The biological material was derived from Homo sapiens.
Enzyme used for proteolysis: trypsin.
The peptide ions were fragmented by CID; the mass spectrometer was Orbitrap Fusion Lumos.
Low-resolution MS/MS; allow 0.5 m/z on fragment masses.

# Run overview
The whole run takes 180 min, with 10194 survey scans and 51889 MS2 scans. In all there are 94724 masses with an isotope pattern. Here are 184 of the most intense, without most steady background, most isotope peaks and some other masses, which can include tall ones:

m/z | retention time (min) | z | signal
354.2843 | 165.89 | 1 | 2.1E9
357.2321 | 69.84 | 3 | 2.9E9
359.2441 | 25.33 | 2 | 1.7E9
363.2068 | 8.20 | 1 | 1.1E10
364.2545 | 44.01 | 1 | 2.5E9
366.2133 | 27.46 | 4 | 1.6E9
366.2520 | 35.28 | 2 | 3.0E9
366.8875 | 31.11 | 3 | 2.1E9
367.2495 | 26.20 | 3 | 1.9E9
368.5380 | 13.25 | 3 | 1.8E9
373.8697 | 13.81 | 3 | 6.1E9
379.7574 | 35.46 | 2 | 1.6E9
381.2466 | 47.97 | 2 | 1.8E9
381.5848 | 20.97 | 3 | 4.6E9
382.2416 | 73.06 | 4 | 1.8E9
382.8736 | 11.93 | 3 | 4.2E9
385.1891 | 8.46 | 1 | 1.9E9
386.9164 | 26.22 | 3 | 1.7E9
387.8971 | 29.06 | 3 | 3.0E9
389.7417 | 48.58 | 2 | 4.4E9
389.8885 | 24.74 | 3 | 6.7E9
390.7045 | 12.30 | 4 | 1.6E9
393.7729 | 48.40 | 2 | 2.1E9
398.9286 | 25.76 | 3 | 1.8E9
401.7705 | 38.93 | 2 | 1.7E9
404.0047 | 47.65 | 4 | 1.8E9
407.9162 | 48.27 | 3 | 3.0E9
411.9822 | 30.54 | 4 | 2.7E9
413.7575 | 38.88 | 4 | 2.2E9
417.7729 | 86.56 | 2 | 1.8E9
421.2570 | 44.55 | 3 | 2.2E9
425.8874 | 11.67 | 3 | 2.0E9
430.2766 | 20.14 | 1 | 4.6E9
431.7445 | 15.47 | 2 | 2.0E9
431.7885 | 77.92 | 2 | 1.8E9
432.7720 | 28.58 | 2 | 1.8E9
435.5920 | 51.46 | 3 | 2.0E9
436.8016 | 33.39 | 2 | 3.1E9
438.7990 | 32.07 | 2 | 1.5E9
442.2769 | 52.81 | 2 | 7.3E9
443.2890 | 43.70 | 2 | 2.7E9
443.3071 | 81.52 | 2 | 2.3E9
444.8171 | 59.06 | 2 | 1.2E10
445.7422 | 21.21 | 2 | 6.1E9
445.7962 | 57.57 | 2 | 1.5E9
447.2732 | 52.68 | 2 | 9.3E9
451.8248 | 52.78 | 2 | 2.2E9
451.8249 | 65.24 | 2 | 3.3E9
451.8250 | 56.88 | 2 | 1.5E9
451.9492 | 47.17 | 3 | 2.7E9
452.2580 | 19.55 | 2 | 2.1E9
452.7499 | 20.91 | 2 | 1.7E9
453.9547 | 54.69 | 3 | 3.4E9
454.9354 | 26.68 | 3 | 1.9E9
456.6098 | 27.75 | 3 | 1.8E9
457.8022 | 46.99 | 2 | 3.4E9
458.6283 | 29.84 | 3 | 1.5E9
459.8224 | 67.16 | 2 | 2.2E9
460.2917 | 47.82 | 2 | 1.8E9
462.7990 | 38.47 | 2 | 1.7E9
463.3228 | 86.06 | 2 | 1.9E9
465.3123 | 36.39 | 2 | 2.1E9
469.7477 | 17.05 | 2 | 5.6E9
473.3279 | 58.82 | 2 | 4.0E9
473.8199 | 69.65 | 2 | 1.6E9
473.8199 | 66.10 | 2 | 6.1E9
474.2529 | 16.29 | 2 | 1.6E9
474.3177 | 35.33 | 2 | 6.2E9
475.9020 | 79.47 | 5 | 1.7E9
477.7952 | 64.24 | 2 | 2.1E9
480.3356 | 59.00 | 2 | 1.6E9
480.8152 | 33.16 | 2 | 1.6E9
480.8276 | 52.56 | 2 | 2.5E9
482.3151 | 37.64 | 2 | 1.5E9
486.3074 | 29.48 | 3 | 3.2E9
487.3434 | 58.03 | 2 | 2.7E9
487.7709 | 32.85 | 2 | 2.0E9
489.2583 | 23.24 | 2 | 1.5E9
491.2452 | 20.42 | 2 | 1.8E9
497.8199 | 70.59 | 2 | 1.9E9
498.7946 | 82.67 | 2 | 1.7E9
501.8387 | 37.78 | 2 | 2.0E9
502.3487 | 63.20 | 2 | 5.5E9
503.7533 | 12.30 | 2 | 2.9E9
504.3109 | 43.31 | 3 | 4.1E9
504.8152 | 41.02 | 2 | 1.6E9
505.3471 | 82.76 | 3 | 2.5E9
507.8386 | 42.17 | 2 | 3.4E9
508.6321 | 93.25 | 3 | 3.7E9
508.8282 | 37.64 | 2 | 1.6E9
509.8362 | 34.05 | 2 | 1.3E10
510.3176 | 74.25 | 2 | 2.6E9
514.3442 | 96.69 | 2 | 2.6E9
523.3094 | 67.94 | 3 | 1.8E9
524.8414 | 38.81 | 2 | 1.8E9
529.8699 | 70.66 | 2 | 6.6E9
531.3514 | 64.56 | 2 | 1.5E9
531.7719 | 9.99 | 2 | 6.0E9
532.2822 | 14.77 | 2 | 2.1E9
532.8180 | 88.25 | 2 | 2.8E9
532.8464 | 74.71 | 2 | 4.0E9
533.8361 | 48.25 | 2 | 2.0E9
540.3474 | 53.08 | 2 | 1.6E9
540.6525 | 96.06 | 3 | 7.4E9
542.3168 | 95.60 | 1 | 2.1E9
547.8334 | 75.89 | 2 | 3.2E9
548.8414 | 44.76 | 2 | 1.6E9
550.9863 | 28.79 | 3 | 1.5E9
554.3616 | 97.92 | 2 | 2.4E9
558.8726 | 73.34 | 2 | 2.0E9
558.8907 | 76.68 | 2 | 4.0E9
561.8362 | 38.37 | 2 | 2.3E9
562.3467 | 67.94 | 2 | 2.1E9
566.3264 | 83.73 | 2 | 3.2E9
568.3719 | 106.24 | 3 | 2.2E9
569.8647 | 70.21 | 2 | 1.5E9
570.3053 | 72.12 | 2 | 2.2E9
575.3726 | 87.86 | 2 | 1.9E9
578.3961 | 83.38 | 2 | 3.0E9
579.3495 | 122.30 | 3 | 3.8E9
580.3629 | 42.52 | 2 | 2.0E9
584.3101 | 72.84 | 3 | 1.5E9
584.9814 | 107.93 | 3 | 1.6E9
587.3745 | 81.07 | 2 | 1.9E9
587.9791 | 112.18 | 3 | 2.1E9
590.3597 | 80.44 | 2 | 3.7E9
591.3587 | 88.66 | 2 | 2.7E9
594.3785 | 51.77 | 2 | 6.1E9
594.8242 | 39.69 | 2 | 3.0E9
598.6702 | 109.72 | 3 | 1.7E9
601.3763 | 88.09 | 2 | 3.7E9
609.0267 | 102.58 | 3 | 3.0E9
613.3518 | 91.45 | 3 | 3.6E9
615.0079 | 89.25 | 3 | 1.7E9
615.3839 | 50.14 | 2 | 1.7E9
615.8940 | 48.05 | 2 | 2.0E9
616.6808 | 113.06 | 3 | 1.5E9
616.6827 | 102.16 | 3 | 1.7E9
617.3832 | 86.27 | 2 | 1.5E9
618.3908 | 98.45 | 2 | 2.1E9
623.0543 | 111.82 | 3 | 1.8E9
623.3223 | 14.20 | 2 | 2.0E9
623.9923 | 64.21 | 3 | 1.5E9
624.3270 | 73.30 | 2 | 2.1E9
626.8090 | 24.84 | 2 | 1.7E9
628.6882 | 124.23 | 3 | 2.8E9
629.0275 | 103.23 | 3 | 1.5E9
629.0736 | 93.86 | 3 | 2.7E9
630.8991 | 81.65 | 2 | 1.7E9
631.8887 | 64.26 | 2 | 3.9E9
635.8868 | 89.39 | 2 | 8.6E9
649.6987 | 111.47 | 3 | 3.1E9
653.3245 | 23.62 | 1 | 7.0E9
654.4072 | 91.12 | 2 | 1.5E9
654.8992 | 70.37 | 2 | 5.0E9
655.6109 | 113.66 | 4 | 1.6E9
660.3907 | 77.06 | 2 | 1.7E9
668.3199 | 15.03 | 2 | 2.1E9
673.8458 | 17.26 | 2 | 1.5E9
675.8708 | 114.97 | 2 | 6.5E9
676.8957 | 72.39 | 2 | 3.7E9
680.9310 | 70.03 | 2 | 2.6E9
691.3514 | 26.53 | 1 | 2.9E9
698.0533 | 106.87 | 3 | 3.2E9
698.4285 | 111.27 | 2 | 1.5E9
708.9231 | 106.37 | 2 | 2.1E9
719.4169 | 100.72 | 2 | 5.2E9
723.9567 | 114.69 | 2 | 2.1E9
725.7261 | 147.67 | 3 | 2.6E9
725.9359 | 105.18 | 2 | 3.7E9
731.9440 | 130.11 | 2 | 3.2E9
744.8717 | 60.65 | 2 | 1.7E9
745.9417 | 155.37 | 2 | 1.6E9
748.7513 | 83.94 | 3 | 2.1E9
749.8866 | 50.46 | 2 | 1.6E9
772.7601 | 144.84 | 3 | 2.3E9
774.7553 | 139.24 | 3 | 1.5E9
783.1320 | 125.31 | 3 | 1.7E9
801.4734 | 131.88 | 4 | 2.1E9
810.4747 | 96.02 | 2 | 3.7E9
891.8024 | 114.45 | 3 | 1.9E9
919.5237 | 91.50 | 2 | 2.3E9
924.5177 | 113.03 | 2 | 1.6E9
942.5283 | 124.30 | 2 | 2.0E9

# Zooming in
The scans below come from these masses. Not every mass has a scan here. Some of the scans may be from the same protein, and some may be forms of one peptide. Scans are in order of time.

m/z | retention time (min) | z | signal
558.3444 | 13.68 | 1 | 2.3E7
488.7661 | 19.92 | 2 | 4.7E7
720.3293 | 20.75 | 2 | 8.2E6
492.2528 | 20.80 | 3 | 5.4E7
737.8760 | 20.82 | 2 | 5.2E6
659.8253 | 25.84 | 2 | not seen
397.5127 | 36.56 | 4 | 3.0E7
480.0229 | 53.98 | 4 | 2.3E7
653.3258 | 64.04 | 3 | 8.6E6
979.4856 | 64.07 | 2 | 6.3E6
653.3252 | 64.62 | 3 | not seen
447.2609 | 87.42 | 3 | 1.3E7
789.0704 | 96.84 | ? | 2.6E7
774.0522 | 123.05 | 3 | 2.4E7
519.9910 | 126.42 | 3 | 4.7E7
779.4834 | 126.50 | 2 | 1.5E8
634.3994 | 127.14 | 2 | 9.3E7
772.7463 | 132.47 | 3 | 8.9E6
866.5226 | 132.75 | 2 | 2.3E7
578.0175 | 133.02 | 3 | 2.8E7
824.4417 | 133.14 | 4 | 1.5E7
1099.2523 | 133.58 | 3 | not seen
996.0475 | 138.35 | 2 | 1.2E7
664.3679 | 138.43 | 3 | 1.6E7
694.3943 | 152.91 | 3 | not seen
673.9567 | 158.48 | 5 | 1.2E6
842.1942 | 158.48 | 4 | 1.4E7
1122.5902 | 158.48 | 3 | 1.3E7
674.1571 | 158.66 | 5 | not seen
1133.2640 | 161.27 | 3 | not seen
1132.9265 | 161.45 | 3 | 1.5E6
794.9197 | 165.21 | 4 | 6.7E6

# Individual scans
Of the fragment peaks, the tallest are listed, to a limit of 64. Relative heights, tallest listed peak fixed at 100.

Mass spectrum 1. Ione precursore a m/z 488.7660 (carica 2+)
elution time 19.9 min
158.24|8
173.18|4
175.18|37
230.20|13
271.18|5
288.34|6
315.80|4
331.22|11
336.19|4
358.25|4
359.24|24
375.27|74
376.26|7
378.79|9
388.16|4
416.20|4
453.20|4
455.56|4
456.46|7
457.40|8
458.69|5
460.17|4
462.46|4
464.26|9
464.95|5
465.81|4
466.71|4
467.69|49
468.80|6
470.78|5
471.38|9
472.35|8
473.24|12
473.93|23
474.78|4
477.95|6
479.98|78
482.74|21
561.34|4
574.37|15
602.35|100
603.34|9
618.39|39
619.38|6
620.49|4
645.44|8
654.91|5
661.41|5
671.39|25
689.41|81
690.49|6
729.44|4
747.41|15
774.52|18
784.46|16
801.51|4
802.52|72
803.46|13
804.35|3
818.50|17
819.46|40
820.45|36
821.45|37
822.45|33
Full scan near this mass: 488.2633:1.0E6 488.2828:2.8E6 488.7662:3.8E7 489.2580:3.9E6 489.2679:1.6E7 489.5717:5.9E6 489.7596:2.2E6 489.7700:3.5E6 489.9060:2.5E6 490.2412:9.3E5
Top candidate: (tmt)-EGGESIR
Confidence: firm
Also possible: none
Source protein: NEDD4-like E3 ubiquitin-protein ligase WWP2 (WWP2, O00308)
Matched peaks: 602.35 -> b4+ | 689.41 -> b5+ | 479.98 -> p-H2O++ | 375.27 -> y3+ | 802.52 -> b6+ | 618.39 -> y6+ | 175.18 -> y1+ | 671.39 -> b5-H2O+ | 359.24 -> b1+ | 774.52 -> a6+ | 784.46 -> b6-H2O+ | 574.37 -> a4+ | 803.46 -> b6+ isotope | 473.24 -> b3+ | 331.22 -> a1+ | 603.34 -> b4+ isotope | 158.24 -> y1-NH3+ | 376.26 -> y3+ isotope | 690.49 -> b5+ isotope | 619.38 -> y6+ isotope | 288.34 -> y2+ | 271.18 -> y2-NH3+ | 661.41 -> a5+ | 416.20 -> b2+ | 561.34 -> y5+ | 358.25 -> y3-NH3+

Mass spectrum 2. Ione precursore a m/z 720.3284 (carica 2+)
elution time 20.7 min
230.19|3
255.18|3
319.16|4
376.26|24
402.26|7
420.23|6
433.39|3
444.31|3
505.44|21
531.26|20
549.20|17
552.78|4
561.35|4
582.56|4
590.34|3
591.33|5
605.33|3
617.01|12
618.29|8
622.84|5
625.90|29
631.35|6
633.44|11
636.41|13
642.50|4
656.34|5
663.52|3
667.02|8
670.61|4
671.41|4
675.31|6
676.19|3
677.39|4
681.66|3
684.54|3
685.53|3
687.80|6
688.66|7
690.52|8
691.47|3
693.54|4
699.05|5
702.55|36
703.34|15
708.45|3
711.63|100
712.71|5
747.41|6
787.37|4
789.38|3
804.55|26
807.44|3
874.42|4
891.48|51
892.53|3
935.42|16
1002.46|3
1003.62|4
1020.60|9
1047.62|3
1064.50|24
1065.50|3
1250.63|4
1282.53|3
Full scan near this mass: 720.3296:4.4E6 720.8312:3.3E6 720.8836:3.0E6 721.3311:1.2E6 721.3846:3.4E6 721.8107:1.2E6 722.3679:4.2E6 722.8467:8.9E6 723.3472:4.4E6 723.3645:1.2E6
Top candidate: (ac)-M(ox)ETESGNQEK(tmt)
Confidence: firm
Also possible: none
Source protein: La-related protein 7 (LARP7, Q4G0J3)
Matched peaks: 711.63 -> p-H2O++ | 891.48 -> y6+ | 625.90 -> y9++ | 804.55 -> y5+ | 1064.50 -> b9+ | 376.26 -> y1+ | 505.44 -> y2+ | 531.26 -> b4-H2O+ | 549.20 -> b4+ | 935.42 -> b8+ | 636.41 -> b5+ | 617.01 -> y9-H2O++ | 633.44 -> y3+ | 1020.60 -> y7+ | 618.29 -> b5-H2O+ | 402.26 -> b3-H2O+ | 675.31 -> b6-H2O+ | 420.23 -> b3+ | 747.41 -> y4+ | 561.35 -> y8++ | 1250.63 -> y9+ | 1003.62 -> y7-NH3+ | 319.16 -> b2+ | 874.42 -> y6-NH3+ | 676.19 -> b6-H2O+ isotope | 892.53 -> y6+ isotope | 1065.50 -> b9+ isotope | 807.44 -> b7+ | 789.38 -> b7-H2O+

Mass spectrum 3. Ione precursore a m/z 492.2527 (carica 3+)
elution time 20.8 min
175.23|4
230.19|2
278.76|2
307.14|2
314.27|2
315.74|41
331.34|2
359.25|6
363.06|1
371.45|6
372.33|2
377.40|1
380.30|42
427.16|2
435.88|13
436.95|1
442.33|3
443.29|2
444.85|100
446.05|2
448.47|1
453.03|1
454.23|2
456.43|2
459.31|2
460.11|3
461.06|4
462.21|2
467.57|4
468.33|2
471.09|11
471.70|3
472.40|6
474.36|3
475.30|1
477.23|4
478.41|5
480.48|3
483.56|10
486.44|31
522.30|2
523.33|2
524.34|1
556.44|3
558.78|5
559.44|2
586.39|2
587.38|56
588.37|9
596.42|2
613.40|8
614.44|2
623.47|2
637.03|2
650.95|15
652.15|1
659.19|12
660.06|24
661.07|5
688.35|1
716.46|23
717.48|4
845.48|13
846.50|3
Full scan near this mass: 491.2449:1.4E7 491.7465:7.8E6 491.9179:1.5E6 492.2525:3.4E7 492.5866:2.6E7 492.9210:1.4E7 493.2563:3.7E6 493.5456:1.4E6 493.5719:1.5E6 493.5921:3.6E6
Top candidate: (tmt)-ELDEEGNQRR
Confidence: firm
Also possible: none
Source protein: Rho-associated protein kinase 1 (ROCK1, Q13464)
Matched peaks: 444.85 -> y7++ | 587.38 -> b3+ | 380.30 -> y6++ | 315.74 -> y5++ | 486.44 -> p-H2O+++ | 716.46 -> b4+ | 650.95 -> b9++ | 845.48 -> b5+ | 435.88 -> y7-H2O++ | 588.37 -> b3+ isotope | 613.40 -> y5-NH3+ | 359.25 -> b1+ | 472.40 -> b2+ | 558.78 -> y9++ | 175.23 -> y1+ | 717.48 -> b4+ isotope | 442.33 -> y3-NH3+ | 846.50 -> b5+ isotope | 556.44 -> y4-NH3+ | 614.44 -> y5-NH3+ isotope | 459.31 -> y3+

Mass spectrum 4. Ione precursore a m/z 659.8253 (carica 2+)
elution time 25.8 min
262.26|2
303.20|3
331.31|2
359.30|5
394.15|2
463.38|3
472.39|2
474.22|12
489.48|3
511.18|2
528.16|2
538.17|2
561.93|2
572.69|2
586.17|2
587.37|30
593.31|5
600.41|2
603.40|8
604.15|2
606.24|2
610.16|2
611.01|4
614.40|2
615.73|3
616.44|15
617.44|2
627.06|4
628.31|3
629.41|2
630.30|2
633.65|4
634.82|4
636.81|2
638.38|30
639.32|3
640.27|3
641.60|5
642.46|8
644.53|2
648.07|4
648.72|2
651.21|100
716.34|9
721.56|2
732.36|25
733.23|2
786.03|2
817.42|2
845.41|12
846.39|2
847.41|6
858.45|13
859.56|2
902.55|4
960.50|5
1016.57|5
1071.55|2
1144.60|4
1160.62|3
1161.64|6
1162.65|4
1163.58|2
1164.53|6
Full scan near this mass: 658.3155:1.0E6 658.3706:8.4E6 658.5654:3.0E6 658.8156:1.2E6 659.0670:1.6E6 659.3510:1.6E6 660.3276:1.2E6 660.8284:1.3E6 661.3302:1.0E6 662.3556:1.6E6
Relative to scan 3, this peptide measures about 156.10 Da lighter. The peaks in common include scan 3's b1+, b2+, b3+, b4+ and b5+. Shifted by that mass: that scan's y3+ to 303.20 (y2+ here).
Top candidate: (tmt)-ELDEEGNQR
Confidence: firm
Also possible: none
Source protein: Rho-associated protein kinase 1 (ROCK1, Q13464)
Matched peaks: 651.21 -> p-H2O++ | 587.37 -> b3+ | 732.36 -> y6+ | 845.41 -> b5+ | 474.22 -> y4+ | 716.34 -> b4+ | 603.40 -> y5+ | 847.41 -> y7+ | 1016.57 -> b7+ | 960.50 -> y8+ | 359.30 -> b1+ | 1144.60 -> b8+ | 902.55 -> b6+ | 303.20 -> y2+ | 733.23 -> y6+ isotope | 472.39 -> b2+ | 846.39 -> b5+ isotope | 331.31 -> a1+

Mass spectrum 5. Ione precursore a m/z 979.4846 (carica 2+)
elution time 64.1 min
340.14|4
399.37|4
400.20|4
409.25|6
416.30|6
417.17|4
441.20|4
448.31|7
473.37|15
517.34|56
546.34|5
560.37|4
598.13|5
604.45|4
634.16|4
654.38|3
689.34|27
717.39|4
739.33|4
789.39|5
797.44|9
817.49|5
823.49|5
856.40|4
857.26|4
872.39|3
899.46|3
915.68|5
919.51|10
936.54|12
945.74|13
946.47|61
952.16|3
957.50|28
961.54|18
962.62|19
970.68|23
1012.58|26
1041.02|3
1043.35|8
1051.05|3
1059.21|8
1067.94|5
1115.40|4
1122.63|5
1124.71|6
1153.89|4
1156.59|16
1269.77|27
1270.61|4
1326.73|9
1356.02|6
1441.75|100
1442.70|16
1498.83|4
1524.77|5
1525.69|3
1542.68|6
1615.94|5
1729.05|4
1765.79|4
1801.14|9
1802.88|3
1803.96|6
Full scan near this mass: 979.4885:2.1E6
Top candidate: (tmt)-NESEQEPLLGDTPGSR
Confidence: firm
Also possible: none
Source protein: Major facilitator superfamily domain-containing protein 8 (MFSD8, Q8NHS3)
Matched peaks: 1441.75 -> b11+ | 946.47 -> b6+ | 517.34 -> y5+ | 1269.77 -> y12+ or b9+ | 689.34 -> y7+ or b4+ | 1012.58 -> y10+ | 970.68 -> p-H2O++ | 1156.59 -> b8+ | 1442.70 -> b11+ isotope | 473.37 -> b2+ | 1326.73 -> b10+ | 1043.35 -> b7+ | 1542.68 -> b12+ | 416.30 -> y4+ | 789.39 -> a5+ | 1524.77 -> b12-H2O+ | 817.49 -> b5+ | 1765.79 -> b15-H2O+ | 560.37 -> b3+

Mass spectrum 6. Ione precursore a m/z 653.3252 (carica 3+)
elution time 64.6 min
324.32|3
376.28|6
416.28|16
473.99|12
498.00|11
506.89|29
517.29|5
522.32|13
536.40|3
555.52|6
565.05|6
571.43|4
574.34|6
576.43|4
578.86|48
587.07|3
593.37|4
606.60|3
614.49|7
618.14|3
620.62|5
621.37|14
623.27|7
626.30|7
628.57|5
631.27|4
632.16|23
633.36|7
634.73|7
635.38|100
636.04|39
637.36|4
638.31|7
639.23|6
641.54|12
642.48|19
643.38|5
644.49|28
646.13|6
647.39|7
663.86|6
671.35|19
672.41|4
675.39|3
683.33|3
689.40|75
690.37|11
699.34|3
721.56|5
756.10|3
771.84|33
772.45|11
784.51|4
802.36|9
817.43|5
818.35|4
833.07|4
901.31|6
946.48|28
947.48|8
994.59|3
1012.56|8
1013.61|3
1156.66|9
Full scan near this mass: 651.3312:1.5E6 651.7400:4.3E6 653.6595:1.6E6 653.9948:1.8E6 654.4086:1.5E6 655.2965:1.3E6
Same neutral mass as scan 5, at another charge. The peaks in common include that scan's b5+, b6+, b8+, y4+, y5+ and y10+.
Top candidate: (tmt)-NESEQEPLLGDTPGSR
Confidence: good
Also possible: none
Source protein: Major facilitator superfamily domain-containing protein 8 (MFSD8, Q8NHS3)
Matched peaks: 635.38 -> y12++ or b9++ | 689.40 -> y7+ or b4+ | 578.86 -> b8++ | 771.84 -> b12++ | 506.89 -> y10++ | 946.48 -> b6+ | 671.35 -> b4-H2O+ or y7-H2O+ | 416.28 -> y4+ | 522.32 -> b7++ | 473.99 -> b6++ | 498.00 -> y10-H2O++ | 802.36 -> y8+ | 1156.66 -> b8+ | 947.48 -> b6+ isotope | 1012.56 -> y10+ | 663.86 -> b10++ | 817.43 -> b5+ | 517.29 -> y5+ | 721.56 -> b11++ | 571.43 -> y11++ | 994.59 -> y10-H2O+ | 1013.61 -> y10+ isotope

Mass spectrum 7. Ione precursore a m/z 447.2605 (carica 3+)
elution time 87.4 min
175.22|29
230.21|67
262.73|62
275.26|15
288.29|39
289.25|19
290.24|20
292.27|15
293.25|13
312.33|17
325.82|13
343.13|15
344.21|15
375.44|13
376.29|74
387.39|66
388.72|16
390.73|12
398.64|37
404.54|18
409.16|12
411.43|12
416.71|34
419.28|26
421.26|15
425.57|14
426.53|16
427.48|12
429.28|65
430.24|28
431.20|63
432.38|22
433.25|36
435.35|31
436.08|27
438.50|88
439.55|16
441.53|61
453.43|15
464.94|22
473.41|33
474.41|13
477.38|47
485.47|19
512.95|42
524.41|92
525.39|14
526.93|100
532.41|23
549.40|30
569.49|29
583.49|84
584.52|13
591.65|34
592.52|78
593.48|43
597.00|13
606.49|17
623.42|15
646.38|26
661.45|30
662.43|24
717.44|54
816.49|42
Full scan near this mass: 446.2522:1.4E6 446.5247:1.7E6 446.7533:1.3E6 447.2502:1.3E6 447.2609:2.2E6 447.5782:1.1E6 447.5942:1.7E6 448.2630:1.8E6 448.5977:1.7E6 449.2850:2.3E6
Top candidate: (tmt)-YRELNFLR
Confidence: good
Also possible: none
Source protein: Peroxisomal acyl-coenzyme A oxidase 3 (ACOX3, O15254)
Matched peaks: 526.93 -> b6++ | 583.49 -> b7++ | 441.53 -> p-H2O+++ | 288.29 -> y2+ | 435.35 -> y3+ | 549.40 -> y4+ or b2+ | 661.45 -> b3-NH3+ | 175.22 -> y1+ | 532.41 -> b2-NH3+ or y4-NH3+ | 453.43 -> b5++ | 275.26 -> y4++ or b2++

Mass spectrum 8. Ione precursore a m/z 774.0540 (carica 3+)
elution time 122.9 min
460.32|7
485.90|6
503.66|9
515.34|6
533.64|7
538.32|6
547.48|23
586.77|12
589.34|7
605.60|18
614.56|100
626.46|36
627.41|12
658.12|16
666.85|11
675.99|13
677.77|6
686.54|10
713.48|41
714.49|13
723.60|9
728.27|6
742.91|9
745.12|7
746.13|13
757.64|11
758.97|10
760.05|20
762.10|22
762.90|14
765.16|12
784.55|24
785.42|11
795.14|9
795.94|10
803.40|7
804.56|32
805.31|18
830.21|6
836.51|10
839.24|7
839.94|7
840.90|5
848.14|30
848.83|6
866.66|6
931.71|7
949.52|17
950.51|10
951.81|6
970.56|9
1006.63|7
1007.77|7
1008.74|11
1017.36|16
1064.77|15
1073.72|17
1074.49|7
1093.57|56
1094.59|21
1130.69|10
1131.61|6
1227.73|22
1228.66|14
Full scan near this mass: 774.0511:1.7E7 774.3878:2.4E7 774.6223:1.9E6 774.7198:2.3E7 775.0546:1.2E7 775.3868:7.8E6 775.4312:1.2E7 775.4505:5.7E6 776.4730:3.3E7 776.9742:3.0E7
Top candidate: (tmt)-MVESC(cam)LGSPC(cam)WASPQLLR
Confidence: firm
Also possible: none
Source protein: Ribosomal biogenesis protein LAS1L (LAS1L, Q9Y4W2)
Matched peaks: 614.56 -> y10++ | 1093.57 -> b8+ | 713.48 -> y6+ | 626.46 -> y5+ | 804.56 -> b12++ | 848.14 -> b13++ | 784.55 -> y7+ | 1227.73 -> y10+ | 1094.59 -> b8+ isotope | 760.05 -> b11-H2O++ | 949.52 -> b6+ | 1073.72 -> b17++ | 658.12 -> y11++ | 1017.36 -> b16++ | 1064.77 -> b17-H2O++ | 1228.66 -> y10+ isotope | 675.99 -> b10++ | 714.49 -> y6+ isotope | 627.41 -> y5+ isotope | 785.42 -> y7+ isotope | 666.85 -> b10-H2O++ | 836.51 -> b5+ | 686.54 -> y12++ | 1130.69 -> y9+ | 950.51 -> b6+ isotope | 970.56 -> y8+ | 742.91 -> y13++ | 1006.63 -> b7+ | 589.34 -> b3+ | 460.32 -> b2+ | 485.90 -> y8++ | 866.66 -> y15++ | 1131.61 -> y9+ isotope

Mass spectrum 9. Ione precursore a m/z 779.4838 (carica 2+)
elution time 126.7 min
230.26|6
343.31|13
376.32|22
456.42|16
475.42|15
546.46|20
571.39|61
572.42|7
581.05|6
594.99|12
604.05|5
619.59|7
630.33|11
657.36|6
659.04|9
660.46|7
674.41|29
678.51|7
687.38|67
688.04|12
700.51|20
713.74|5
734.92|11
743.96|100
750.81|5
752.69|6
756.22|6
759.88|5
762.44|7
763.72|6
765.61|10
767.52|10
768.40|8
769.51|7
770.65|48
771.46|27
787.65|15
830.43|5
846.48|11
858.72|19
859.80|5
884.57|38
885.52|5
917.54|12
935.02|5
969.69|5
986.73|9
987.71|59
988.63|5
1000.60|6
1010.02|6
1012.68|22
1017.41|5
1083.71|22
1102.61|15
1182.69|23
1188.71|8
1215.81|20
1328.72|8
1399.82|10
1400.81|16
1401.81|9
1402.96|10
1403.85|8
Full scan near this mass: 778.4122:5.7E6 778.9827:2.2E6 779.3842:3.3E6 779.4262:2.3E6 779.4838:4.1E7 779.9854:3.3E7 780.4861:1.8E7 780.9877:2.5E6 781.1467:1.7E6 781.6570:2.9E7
Top candidate: (tmt)-LLDEAIQAVK(tmt)
Confidence: firm
Also possible: none
Source protein: Vacuolar protein sorting-associated protein 35 (VPS35, Q96QK1)
Matched peaks: 571.39 -> b3+ | 987.71 -> y7+ | 770.65 -> p-H2O++ | 884.57 -> b6+ | 674.41 -> y4+ | 1182.69 -> b9+ | 1012.68 -> b7+ | 1083.71 -> b8+ | 376.32 -> y1+ | 700.51 -> b4+ | 546.46 -> y3+ | 1215.81 -> y9+ | 858.72 -> y6+ | 456.42 -> b2+ | 1102.61 -> y8+ | 475.42 -> y2+ | 787.65 -> y5+ | 343.31 -> b1+ | 572.42 -> b3+ isotope | 969.69 -> y7-H2O+ | 988.63 -> y7+ isotope | 885.52 -> b6+ isotope | 859.80 -> y6+ isotope

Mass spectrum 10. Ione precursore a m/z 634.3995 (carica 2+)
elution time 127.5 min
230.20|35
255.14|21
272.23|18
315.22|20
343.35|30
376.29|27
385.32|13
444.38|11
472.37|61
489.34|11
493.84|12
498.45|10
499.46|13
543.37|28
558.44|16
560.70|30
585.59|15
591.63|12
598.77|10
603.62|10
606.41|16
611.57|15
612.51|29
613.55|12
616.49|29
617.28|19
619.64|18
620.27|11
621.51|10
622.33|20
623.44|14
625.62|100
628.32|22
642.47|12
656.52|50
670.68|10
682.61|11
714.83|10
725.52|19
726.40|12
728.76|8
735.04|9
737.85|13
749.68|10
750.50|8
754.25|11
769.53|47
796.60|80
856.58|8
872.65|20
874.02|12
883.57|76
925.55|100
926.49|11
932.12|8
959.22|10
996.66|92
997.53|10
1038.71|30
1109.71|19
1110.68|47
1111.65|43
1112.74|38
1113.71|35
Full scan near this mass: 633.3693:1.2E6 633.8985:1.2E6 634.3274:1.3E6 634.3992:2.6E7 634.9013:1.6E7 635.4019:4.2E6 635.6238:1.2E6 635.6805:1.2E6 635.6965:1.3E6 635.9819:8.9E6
Top candidate: (tmt)-IEALLNLPR
Confidence: firm
Also possible: none
Source protein: Complex I assembly factor TIMMDC1, mitochondrial (TIMMDC1, Q9NPL8)
Matched peaks: 925.55 -> y8+ | 625.62 -> p-H2O++ | 996.66 -> b7+ | 796.60 -> y7+ | 883.57 -> b6+ | 472.37 -> b2+ | 656.52 -> b4+ | 769.53 -> b5+ | 343.35 -> b1+ | 612.51 -> y5+ | 543.37 -> b3+ | 255.14 -> y2-NH3+ | 315.22 -> a1+ | 725.52 -> y6+ | 272.23 -> y2+ | 385.32 -> y3+ | 499.46 -> y4+ | 613.55 -> y5+ isotope | 926.49 -> y8+ isotope | 444.38 -> a2+ | 997.53 -> b7+ isotope

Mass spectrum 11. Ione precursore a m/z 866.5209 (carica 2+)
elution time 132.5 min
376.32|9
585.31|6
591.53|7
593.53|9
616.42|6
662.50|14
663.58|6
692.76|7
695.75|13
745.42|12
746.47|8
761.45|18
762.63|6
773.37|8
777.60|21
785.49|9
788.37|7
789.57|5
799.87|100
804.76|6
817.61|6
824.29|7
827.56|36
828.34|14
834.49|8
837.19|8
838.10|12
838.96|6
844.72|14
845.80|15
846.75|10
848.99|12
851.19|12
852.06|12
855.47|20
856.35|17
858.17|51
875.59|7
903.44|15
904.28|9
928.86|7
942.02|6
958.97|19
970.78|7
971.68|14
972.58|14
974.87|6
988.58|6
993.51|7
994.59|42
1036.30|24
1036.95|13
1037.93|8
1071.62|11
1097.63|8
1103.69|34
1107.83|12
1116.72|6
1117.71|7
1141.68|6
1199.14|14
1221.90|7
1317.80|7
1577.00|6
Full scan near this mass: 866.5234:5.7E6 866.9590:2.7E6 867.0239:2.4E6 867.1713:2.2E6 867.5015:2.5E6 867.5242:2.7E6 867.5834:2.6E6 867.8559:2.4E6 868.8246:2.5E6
Top candidate: (tmt)-WTVELIVANTK(tmt)
Confidence: firm
Also possible: none
Source protein: Ribosomal biogenesis protein LAS1L (LAS1L, Q9Y4W2)
Matched peaks: 761.45 -> y5+ | 662.50 -> y4+ | 971.68 -> b6+ | 745.42 -> b4+ | 376.32 -> y1+ | 591.53 -> y3+ | 970.78 -> y7-NH3+ | 762.63 -> y5+ isotope | 1116.72 -> y8+ | 663.58 -> y4+ isotope | 1141.68 -> b8+ | 616.42 -> b3+

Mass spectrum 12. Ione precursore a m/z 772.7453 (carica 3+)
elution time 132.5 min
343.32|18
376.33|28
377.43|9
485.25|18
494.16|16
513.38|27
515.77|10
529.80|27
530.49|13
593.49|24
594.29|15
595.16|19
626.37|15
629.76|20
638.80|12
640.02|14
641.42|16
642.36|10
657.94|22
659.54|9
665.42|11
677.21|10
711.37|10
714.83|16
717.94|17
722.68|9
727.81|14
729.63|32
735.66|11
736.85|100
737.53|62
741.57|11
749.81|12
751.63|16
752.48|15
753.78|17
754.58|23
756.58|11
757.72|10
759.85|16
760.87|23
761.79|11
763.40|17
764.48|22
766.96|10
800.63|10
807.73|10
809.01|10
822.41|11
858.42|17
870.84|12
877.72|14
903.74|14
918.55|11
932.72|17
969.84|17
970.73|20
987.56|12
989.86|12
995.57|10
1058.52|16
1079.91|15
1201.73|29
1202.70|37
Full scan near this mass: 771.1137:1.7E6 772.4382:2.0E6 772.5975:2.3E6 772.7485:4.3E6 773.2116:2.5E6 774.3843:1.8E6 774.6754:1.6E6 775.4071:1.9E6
Top candidate: (tmt)-DISAIEEAMSASLQQHK(tmt)
Confidence: firm
Also possible: none
Source protein: Exocyst complex component 4 (EXOC4, Q96A65)
Matched peaks: 729.63 -> b5+ or y11++ | 376.33 -> y1+ | 529.80 -> b8++ | 513.38 -> y2+ | 717.94 -> b12++ | 858.42 -> b6+ | 1058.52 -> b8+ | 641.42 -> y3+ | 987.56 -> b7+ | 638.80 -> b10++ | 665.42 -> y10++ or b11-H2O++ | 711.37 -> b5-H2O+ | 766.96 -> p-H2O+++ | 377.43 -> y1+ isotope

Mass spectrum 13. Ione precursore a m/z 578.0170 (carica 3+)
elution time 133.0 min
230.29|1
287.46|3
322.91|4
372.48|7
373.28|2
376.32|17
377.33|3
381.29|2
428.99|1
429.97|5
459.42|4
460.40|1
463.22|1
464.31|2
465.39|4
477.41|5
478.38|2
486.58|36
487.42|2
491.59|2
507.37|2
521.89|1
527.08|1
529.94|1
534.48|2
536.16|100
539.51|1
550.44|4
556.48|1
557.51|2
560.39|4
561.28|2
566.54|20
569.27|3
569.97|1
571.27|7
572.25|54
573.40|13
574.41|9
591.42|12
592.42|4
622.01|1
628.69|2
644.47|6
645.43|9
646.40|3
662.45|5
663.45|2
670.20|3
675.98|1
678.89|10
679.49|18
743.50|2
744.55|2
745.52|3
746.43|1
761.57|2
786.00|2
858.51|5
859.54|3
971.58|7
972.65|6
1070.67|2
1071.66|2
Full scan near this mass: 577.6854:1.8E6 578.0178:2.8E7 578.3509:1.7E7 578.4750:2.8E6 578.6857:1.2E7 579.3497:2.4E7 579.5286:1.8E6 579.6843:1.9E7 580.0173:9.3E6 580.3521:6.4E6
The same neutral mass as scan 11, at another charge. Recurring here: that scan's b4+, b6+, y1+, y3+ and y4+.
Top candidate: (tmt)-WTVELIVANTK(tmt)
Confidence: firm
Also possible: none
Source protein: Ribosomal biogenesis protein LAS1L (LAS1L, Q9Y4W2)
Matched peaks: 536.16 -> b7++ | 572.25 -> p-H2O+++ | 486.58 -> b6++ | 376.32 -> y1+ | 591.42 -> y3+ | 678.89 -> b10++ | 645.43 -> y4-NH3+ | 971.58 -> b6+ | 644.47 -> y4-H2O+ | 972.65 -> b6+ isotope | 429.97 -> b5++ | 662.45 -> y4+ | 477.41 -> y2+ | 858.51 -> b5+ | 459.42 -> y2-H2O+ | 592.42 -> y3+ isotope | 859.54 -> b5+ isotope | 745.52 -> b4+ | 377.33 -> y1+ isotope | 646.40 -> y4-NH3+ isotope | 663.45 -> y4+ isotope | 1070.67 -> b7+ | 478.38 -> y2+ isotope | 746.43 -> b4+ isotope | 460.40 -> y2-H2O+ isotope

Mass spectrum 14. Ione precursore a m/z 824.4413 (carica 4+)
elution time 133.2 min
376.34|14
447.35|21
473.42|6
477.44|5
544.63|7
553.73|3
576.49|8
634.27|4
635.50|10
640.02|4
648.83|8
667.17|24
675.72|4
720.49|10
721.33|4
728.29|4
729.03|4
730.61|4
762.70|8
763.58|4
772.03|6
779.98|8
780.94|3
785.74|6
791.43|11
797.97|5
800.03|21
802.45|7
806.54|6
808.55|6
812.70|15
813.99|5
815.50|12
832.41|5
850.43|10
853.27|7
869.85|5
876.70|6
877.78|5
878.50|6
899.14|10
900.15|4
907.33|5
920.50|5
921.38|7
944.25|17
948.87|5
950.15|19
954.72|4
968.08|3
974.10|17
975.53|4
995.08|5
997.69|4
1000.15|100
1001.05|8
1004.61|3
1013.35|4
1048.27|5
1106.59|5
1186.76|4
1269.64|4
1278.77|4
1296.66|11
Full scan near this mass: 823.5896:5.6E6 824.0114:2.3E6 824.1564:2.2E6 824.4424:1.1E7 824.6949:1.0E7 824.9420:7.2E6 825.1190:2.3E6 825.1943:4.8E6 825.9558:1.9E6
Top candidate: (tmt)-SPYTLDSLYWSVK(tmt)PASSSFGSEAK(tmt)
Confidence: firm
Also possible: none
Source protein: Ribosomal biogenesis protein LAS1L (LAS1L, Q9Y4W2)
Matched peaks: 1000.15 -> b13++ | 447.35 -> y2+ | 812.70 -> b12-H2O++ | 376.34 -> y1+ | 1296.66 -> y11+ | 791.43 -> b5+ | 635.50 -> b9++ | 850.43 -> y6-NH3+ | 720.49 -> y5+ | 576.49 -> y3+ | 648.83 -> y11++ | 920.50 -> y14++ | 1106.59 -> b8+ | 975.53 -> b7-H2O+ | 721.33 -> y5+ isotope | 1269.64 -> b9+

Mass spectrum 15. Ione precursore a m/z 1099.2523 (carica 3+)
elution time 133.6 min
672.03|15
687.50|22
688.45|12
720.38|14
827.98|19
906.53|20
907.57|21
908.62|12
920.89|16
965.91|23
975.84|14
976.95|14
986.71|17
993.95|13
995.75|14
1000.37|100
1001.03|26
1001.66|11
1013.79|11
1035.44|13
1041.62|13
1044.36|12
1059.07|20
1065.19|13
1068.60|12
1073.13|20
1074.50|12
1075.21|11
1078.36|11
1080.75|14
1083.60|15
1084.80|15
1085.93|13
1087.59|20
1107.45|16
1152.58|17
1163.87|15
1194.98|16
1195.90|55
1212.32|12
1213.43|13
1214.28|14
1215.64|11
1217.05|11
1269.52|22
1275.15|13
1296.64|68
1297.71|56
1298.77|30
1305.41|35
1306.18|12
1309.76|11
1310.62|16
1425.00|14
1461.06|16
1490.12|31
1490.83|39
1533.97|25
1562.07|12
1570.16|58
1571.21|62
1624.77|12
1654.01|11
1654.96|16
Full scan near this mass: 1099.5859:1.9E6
Top candidate: (tmt)-SPYTLDSLYWSVK(tmt)PASSSFGSEAK(tmt) isolated at M+1
Confidence: firm
Also possible: none
Source protein: Ribosomal biogenesis protein LAS1L (LAS1L, Q9Y4W2)
Matched peaks: 1000.37 -> b13++ | 1296.64 -> y11+ | 1297.71 -> y11+ isotope | 1490.12 -> y23++ | 1269.52 -> b9+ | 906.53 -> b6+ | 1194.98 -> y18++ | 920.89 -> y14++ | 1425.00 -> b22++ | 720.38 -> y5+ | 1041.62 -> y8+ | 1013.79 -> y15++ | 1654.01 -> y12+ | 1075.21 -> b15-H2O++

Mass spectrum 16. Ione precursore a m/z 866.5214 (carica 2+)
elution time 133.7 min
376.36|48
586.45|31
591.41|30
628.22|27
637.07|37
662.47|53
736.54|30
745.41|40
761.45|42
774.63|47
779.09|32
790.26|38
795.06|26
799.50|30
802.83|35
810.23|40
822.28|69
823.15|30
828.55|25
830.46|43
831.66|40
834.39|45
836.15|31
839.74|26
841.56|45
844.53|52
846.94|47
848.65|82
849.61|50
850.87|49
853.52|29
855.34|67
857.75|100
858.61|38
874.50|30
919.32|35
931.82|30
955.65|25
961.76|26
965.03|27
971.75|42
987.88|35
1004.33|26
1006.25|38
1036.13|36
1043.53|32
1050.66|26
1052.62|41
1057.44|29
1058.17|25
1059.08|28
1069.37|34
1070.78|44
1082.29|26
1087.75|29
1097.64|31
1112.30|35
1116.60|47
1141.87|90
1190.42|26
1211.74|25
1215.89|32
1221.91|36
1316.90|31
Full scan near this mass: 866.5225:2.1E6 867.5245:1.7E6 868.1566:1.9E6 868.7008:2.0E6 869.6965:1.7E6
Same neutral mass as scan 13, at another charge. Shared peaks include scan 13's b4+, b6+, b7+, y1+, y3+ and y4+.
Top candidate: (tmt)-WTVELIVANTK(tmt)
Confidence: firm
Also possible: none
Source protein: Ribosomal biogenesis protein LAS1L (LAS1L, Q9Y4W2)
Matched peaks: 857.75 -> p-H2O++ | 1141.87 -> b8+ | 662.47 -> y4+ | 376.36 -> y1+ | 1116.60 -> y8+ | 1070.78 -> b7+ | 971.75 -> b6+ | 761.45 -> y5+ | 745.41 -> b4+ | 987.88 -> y7+ | 1215.89 -> y9+ | 1316.90 -> y10+ | 591.41 -> y3+ | 874.50 -> y6+

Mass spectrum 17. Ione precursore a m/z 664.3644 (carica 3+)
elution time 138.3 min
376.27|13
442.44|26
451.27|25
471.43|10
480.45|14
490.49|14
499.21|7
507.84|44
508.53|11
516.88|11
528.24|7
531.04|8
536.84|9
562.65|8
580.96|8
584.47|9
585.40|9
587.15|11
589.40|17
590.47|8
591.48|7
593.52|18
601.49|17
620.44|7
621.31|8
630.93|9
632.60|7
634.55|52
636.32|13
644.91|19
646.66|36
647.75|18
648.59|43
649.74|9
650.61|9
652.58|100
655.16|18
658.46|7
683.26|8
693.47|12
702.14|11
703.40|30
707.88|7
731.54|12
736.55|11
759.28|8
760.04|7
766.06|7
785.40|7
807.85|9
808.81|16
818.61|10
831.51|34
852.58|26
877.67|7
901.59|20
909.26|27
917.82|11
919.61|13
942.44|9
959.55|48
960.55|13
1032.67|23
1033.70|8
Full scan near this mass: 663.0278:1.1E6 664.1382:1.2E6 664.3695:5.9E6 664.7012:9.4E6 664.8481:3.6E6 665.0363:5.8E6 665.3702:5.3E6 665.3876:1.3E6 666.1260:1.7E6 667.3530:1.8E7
Top candidate: (tmt)-LLQFSTIQQNDWLR
Confidence: good
Also possible: none
Source protein: Transmembrane protein 267 (TMEM267, Q0VDI3)
Matched peaks: 959.55 -> y7+ | 507.84 -> b7-H2O++ | 831.51 -> y6+ | 703.40 -> y5+ | 909.26 -> b13++ | 852.58 -> b12++ | 1032.67 -> b7+ | 901.59 -> b6-H2O+ | 644.91 -> b9++ | 589.40 -> y4+ | 480.45 -> y7++ | 960.55 -> y7+ isotope | 919.61 -> b6+ | 731.54 -> b4+ | 702.14 -> b10++ | 516.88 -> b7++ | 818.61 -> b5+ | 584.47 -> b3+ | 630.93 -> y10++ | 536.84 -> y8++ | 580.96 -> b8++ | 590.47 -> y4+ isotope | 1033.70 -> b7+ isotope | 658.46 -> p-H2O+++

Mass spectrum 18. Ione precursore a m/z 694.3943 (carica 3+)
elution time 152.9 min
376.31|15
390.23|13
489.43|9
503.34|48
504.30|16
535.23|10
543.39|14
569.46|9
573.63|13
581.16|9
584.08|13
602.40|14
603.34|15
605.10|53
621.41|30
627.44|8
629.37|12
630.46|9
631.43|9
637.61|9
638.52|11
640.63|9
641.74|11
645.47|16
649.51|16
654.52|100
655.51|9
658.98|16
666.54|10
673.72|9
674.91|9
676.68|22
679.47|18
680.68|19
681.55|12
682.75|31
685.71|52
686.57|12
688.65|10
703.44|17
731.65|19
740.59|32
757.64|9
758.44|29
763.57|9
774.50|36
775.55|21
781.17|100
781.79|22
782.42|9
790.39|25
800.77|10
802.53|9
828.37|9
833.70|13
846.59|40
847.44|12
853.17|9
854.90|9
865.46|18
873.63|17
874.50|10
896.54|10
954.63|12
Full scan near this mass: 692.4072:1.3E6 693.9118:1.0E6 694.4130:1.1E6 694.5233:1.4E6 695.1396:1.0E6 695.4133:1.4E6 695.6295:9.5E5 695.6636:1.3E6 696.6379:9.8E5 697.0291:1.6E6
Top candidate: (tmt)-LFDIFSQQVATVIQSR
Confidence: good
Also possible: none
Source protein: Vacuolar protein sorting-associated protein 35 (VPS35, Q96QK1)
Matched peaks: 781.17 -> b12-H2O++ | 654.52 -> b9++ | 605.10 -> b8++ | 503.34 -> y4+ | 846.59 -> b13++ | 774.50 -> y7+ | 740.59 -> b11++ | 682.75 -> y12++ | 775.55 -> y7+ isotope | 865.46 -> b5+ | 873.63 -> y8+ | 703.44 -> y6+ | 504.30 -> y4+ isotope | 602.40 -> y5+ | 390.23 -> y3+ | 874.50 -> y8+ isotope

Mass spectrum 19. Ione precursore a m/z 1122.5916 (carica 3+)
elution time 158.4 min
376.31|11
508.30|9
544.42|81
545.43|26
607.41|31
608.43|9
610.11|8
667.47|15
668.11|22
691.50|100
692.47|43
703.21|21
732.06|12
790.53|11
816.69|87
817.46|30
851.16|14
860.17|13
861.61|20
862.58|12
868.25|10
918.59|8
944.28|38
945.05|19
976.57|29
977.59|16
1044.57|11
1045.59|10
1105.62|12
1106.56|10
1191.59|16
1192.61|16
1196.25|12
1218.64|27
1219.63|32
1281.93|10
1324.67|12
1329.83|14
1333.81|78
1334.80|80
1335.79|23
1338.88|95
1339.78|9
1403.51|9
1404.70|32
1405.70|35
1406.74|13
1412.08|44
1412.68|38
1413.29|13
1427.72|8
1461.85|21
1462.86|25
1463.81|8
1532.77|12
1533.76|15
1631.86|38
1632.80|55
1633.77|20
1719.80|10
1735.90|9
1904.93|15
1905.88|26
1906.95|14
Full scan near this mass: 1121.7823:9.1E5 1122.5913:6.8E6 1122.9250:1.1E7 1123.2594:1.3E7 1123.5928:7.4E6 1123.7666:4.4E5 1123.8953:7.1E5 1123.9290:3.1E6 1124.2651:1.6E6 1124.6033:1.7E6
Top candidate: (tmt)-YDVPSNAELWQVSWQPFLDGIFPAK(tmt)
Confidence: firm
Also possible: none
Source protein: Eukaryotic translation initiation factor 2A (EIF2A, Q9BY44)
Matched peaks: 691.50 -> y4+ | 816.69 -> b12++ | 544.42 -> y3+ | 1334.80 -> y10+ isotope | 1333.81 -> y10+ | 1412.08 -> b22++ | 692.47 -> y4+ isotope | 1631.86 -> b12+ | 944.28 -> b14-H2O++ | 1404.70 -> b10+ | 607.41 -> b3+ | 976.57 -> y7+ or b7+ | 1218.64 -> b9+ | 545.43 -> y3+ isotope | 1461.85 -> y11+ | 861.61 -> y6+ | 1904.93 -> b14+ | 667.47 -> y10++ | 851.16 -> b13-H2O++ | 860.17 -> b13++ | 1532.77 -> b11+ | 1105.62 -> b8+ | 862.58 -> y6+ isotope | 376.31 -> y1+ | 1106.56 -> b8+ isotope | 1281.93 -> b20++ | 868.25 -> y13++ | 608.43 -> b3+ isotope | 508.30 -> b2+

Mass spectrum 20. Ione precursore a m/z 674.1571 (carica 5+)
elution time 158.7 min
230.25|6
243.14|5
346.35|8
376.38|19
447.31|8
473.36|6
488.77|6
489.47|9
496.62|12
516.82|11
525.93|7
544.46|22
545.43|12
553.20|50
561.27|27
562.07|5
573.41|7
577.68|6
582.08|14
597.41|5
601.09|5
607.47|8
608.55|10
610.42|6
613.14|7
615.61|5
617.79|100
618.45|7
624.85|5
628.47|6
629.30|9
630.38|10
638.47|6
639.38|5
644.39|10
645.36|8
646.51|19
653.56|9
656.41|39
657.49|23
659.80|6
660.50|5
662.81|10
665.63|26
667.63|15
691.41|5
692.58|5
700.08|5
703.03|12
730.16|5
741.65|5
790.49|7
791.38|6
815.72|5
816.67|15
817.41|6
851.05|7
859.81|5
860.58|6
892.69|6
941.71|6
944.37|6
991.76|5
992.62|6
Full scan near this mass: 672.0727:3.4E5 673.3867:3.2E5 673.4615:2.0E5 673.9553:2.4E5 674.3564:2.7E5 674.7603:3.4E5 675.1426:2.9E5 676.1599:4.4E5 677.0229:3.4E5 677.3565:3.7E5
Top candidate: (tmt)-YDVPSNAELWQVSWQPFLDGIFPAK(tmt) isolated at M+1
Confidence: good
Also possible: none
Source protein: Eukaryotic translation initiation factor 2A (EIF2A, Q9BY44)
Matched peaks: 553.20 -> b8++ | 544.46 -> y3+ | 376.38 -> y1+ | 816.67 -> b12++ | 667.63 -> y10++ | 703.03 -> b10++ | 447.31 -> y2+ | 346.35 -> y4++ | 607.47 -> b3+ | 691.41 -> y4+

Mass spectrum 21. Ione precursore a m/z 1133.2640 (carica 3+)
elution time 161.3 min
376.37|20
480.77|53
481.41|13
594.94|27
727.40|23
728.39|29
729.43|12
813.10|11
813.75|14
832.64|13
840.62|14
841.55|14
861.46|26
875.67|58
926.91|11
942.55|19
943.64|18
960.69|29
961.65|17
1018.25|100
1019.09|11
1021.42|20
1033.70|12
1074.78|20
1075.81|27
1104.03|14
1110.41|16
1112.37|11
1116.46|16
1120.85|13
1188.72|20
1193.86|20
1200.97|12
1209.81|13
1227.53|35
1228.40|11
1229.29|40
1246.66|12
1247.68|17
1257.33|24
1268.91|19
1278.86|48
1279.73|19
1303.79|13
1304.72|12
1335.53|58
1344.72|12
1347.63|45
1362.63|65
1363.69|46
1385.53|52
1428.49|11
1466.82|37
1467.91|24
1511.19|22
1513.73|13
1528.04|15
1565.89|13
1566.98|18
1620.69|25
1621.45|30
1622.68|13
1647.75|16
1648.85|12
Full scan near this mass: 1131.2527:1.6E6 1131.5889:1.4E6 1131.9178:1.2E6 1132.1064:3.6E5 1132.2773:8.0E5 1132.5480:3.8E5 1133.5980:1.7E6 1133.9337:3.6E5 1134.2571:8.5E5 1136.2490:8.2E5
Top candidate: (tmt)-SEVNSDC(cam)LLDGLDALVYDLDFPALRK(tmt) isolated at M+1
Confidence: firm
Also possible: none
Source protein: Rho-associated protein kinase 1 (ROCK1, Q13464)
Matched peaks: 1018.25 -> y16++ | 1362.63 -> b10+ | 875.67 -> y13++ | 480.77 -> y6++ | 1363.69 -> b10+ isotope | 1466.82 -> y10+ | 728.39 -> b5-H2O+ | 960.69 -> y6+ | 594.94 -> y8++ | 1075.81 -> y7+ or y17++ | 861.46 -> b6+ | 1467.91 -> y10+ isotope | 1511.19 -> b25++ | 376.37 -> y1+ | 1188.72 -> y8+ or y19++ | 1021.42 -> b7+ | 1268.91 -> y20++ | 942.55 -> y6-H2O+ | 1247.68 -> b9+ | 961.65 -> y6+ isotope | 1647.75 -> b13+ | 813.75 -> y5+ | 1565.89 -> y11+ | 1303.79 -> y9+ | 1304.72 -> y9+ isotope | 1344.72 -> b10-H2O+ | 1648.85 -> b13+ isotope

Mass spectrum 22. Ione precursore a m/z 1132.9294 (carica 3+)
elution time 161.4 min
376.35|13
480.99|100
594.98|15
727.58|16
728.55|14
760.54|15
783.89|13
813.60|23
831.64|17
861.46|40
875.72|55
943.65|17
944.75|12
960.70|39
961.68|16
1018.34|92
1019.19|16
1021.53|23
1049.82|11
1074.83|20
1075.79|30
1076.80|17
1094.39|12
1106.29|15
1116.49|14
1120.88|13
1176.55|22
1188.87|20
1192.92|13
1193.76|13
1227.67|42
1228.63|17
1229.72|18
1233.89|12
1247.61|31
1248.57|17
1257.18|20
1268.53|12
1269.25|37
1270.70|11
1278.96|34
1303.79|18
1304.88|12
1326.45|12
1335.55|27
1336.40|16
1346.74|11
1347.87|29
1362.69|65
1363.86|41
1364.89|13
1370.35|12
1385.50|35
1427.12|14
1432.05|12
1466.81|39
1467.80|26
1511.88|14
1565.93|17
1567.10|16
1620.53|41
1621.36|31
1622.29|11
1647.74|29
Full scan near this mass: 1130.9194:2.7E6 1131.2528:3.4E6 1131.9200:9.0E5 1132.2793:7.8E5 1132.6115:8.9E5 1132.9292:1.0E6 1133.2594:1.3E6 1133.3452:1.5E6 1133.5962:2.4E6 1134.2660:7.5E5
Top candidate: (tmt)-SEVNSDC(cam)LLDGLDALVYDLDFPALRK(tmt)
Confidence: firm
Also possible: none
Source protein: Rho-associated protein kinase 1 (ROCK1, Q13464)
Matched peaks: 480.99 -> y6++ | 1018.34 -> y16++ | 1362.69 -> b10+ | 875.72 -> y13++ | 1363.86 -> b10+ isotope | 861.46 -> b6+ | 960.70 -> y6+ | 1466.81 -> y10+ | 1247.61 -> b9+ | 1075.79 -> y7+ or y17++ | 1647.74 -> b13+ | 1467.80 -> y10+ isotope | 1021.53 -> b7+ | 813.60 -> y5+ | 1188.87 -> y8+ or y19++ | 1229.72 -> b9-H2O+ | 1303.79 -> y9+ | 1248.57 -> b9+ isotope | 1565.93 -> y11+ | 943.65 -> y6-NH3+ | 961.68 -> y6+ isotope | 1567.10 -> y11+ isotope | 594.98 -> y8++ | 1116.49 -> b8-H2O+ | 1427.12 -> y23++ | 376.35 -> y1+ | 944.75 -> y6-NH3+ isotope | 1304.88 -> y9+ isotope | 1326.45 -> y21++

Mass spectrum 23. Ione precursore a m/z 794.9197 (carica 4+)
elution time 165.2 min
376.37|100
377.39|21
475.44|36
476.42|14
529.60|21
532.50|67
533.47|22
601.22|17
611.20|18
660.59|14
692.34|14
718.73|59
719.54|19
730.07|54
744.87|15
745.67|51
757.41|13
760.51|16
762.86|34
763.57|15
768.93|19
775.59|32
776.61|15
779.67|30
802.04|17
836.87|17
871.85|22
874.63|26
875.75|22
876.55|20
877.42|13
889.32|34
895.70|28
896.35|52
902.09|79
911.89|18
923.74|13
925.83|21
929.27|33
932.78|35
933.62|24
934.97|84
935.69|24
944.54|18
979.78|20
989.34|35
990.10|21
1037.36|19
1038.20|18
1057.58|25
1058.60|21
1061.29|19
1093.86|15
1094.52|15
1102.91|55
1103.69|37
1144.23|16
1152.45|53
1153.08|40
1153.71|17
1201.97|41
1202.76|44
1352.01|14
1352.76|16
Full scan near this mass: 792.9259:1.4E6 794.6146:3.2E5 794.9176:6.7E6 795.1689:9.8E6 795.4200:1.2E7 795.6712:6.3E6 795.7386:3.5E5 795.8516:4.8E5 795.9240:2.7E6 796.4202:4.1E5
Top candidate: (tmt)-QYYEMLYNTADELLNLVVDQGVK(tmt)
Confidence: good
Also possible: none
Source protein: Exocyst complex component 4 (EXOC4, Q96A65)
Matched peaks: 376.37 -> y1+ | 532.50 -> y3+ | 1102.91 -> b16++ | 1152.45 -> b17++ | 1201.97 -> b18++ | 475.44 -> y2+ | 932.78 -> b13++ | 989.34 -> b14++ | 775.59 -> y5+ | 874.63 -> y6+ | 1057.58 -> b6+ | 533.47 -> y3+ isotope | 871.85 -> y14++ | 377.39 -> y1+ isotope | 1058.60 -> b6+ isotope | 944.54 -> b5+ | 776.61 -> y5+ isotope | 1093.86 -> b16-H2O++ | 1352.01 -> b21++ | 660.59 -> y4+ | 476.42 -> y2+ isotope | 923.74 -> b13-H2O++

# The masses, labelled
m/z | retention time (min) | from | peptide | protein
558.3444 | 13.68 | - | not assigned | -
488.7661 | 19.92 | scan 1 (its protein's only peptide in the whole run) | (tmt)-EGGESIR | WWP2 (rests on one peptide)
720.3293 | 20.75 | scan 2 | (ac)-M(ox)ETESGNQEK(tmt) | LARP7
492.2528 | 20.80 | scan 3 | (tmt)-ELDEEGNQRR | ROCK1
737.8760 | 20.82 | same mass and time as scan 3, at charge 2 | (tmt)-ELDEEGNQRR | ROCK1
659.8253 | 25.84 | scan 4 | (tmt)-ELDEEGNQR | ROCK1
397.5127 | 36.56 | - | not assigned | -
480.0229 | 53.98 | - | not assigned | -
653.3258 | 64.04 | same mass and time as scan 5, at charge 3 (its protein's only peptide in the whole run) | (tmt)-NESEQEPLLGDTPGSR | MFSD8 (rests on one peptide)
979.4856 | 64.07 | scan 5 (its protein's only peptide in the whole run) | (tmt)-NESEQEPLLGDTPGSR | MFSD8 (rests on one peptide)
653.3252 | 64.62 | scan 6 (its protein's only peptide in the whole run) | (tmt)-NESEQEPLLGDTPGSR | MFSD8 (rests on one peptide)
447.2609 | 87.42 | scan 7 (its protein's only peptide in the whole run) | (tmt)-YRELNFLR | ACOX3 (rests on one peptide)
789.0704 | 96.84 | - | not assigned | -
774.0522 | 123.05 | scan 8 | (tmt)-MVESC(cam)LGSPC(cam)WASPQLLR | LAS1L
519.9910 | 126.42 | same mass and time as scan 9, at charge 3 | (tmt)-LLDEAIQAVK(tmt) | VPS35
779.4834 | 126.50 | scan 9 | (tmt)-LLDEAIQAVK(tmt) | VPS35
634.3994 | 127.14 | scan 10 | (tmt)-IEALLNLPR | TIMMDC1
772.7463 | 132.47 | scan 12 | (tmt)-DISAIEEAMSASLQQHK(tmt) | EXOC4
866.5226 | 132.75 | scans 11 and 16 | (tmt)-WTVELIVANTK(tmt) | LAS1L
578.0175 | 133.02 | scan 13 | (tmt)-WTVELIVANTK(tmt) | LAS1L
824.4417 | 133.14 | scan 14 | (tmt)-SPYTLDSLYWSVK(tmt)PASSSFGSEAK(tmt) | LAS1L
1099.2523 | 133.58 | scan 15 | (tmt)-SPYTLDSLYWSVK(tmt)PASSSFGSEAK(tmt) isolated at M+1 | LAS1L
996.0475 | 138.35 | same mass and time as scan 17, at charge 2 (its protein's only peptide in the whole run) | (tmt)-LLQFSTIQQNDWLR | TMEM267 (rests on one peptide)
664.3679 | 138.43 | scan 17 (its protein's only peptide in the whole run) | (tmt)-LLQFSTIQQNDWLR | TMEM267 (rests on one peptide)
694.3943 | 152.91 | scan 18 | (tmt)-LFDIFSQQVATVIQSR | VPS35
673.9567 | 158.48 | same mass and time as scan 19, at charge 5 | (tmt)-YDVPSNAELWQVSWQPFLDGIFPAK(tmt) | EIF2A
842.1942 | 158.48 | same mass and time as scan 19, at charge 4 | (tmt)-YDVPSNAELWQVSWQPFLDGIFPAK(tmt) | EIF2A
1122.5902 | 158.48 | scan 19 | (tmt)-YDVPSNAELWQVSWQPFLDGIFPAK(tmt) | EIF2A
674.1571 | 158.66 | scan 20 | (tmt)-YDVPSNAELWQVSWQPFLDGIFPAK(tmt) isolated at M+1 | EIF2A
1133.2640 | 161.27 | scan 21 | (tmt)-SEVNSDC(cam)LLDGLDALVYDLDFPALRK(tmt) isolated at M+1 | ROCK1
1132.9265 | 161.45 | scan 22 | (tmt)-SEVNSDC(cam)LLDGLDALVYDLDFPALRK(tmt) | ROCK1
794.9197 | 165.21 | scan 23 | (tmt)-QYYEMLYNTADELLNLVVDQGVK(tmt) | EXOC4

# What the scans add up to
- Scans 3, 4, 21 and 22: 3 peptides of Rho-associated protein kinase 1 (ROCK1, Q13464). These scans cover residues 23-48 and 466-475 of its 1354 residues.
- Scans 8, 11, 13, 14, 15 and 16: 3 peptides of Ribosomal biogenesis protein LAS1L (LAS1L, Q9Y4W2). These scans cover residues 422-432, 465-482 and 528-551 of its 734 residues.
- Scans 9 and 18: 2 peptides of Vacuolar protein sorting-associated protein 35 (VPS35, Q96QK1). These scans cover residues 15-24 and 324-339 of its 796 residues.
- Scans 12 and 23: 2 peptides of Exocyst complex component 4 (EXOC4, Q96A65). These scans cover residues 820-836 and 897-919 of its 974 residues.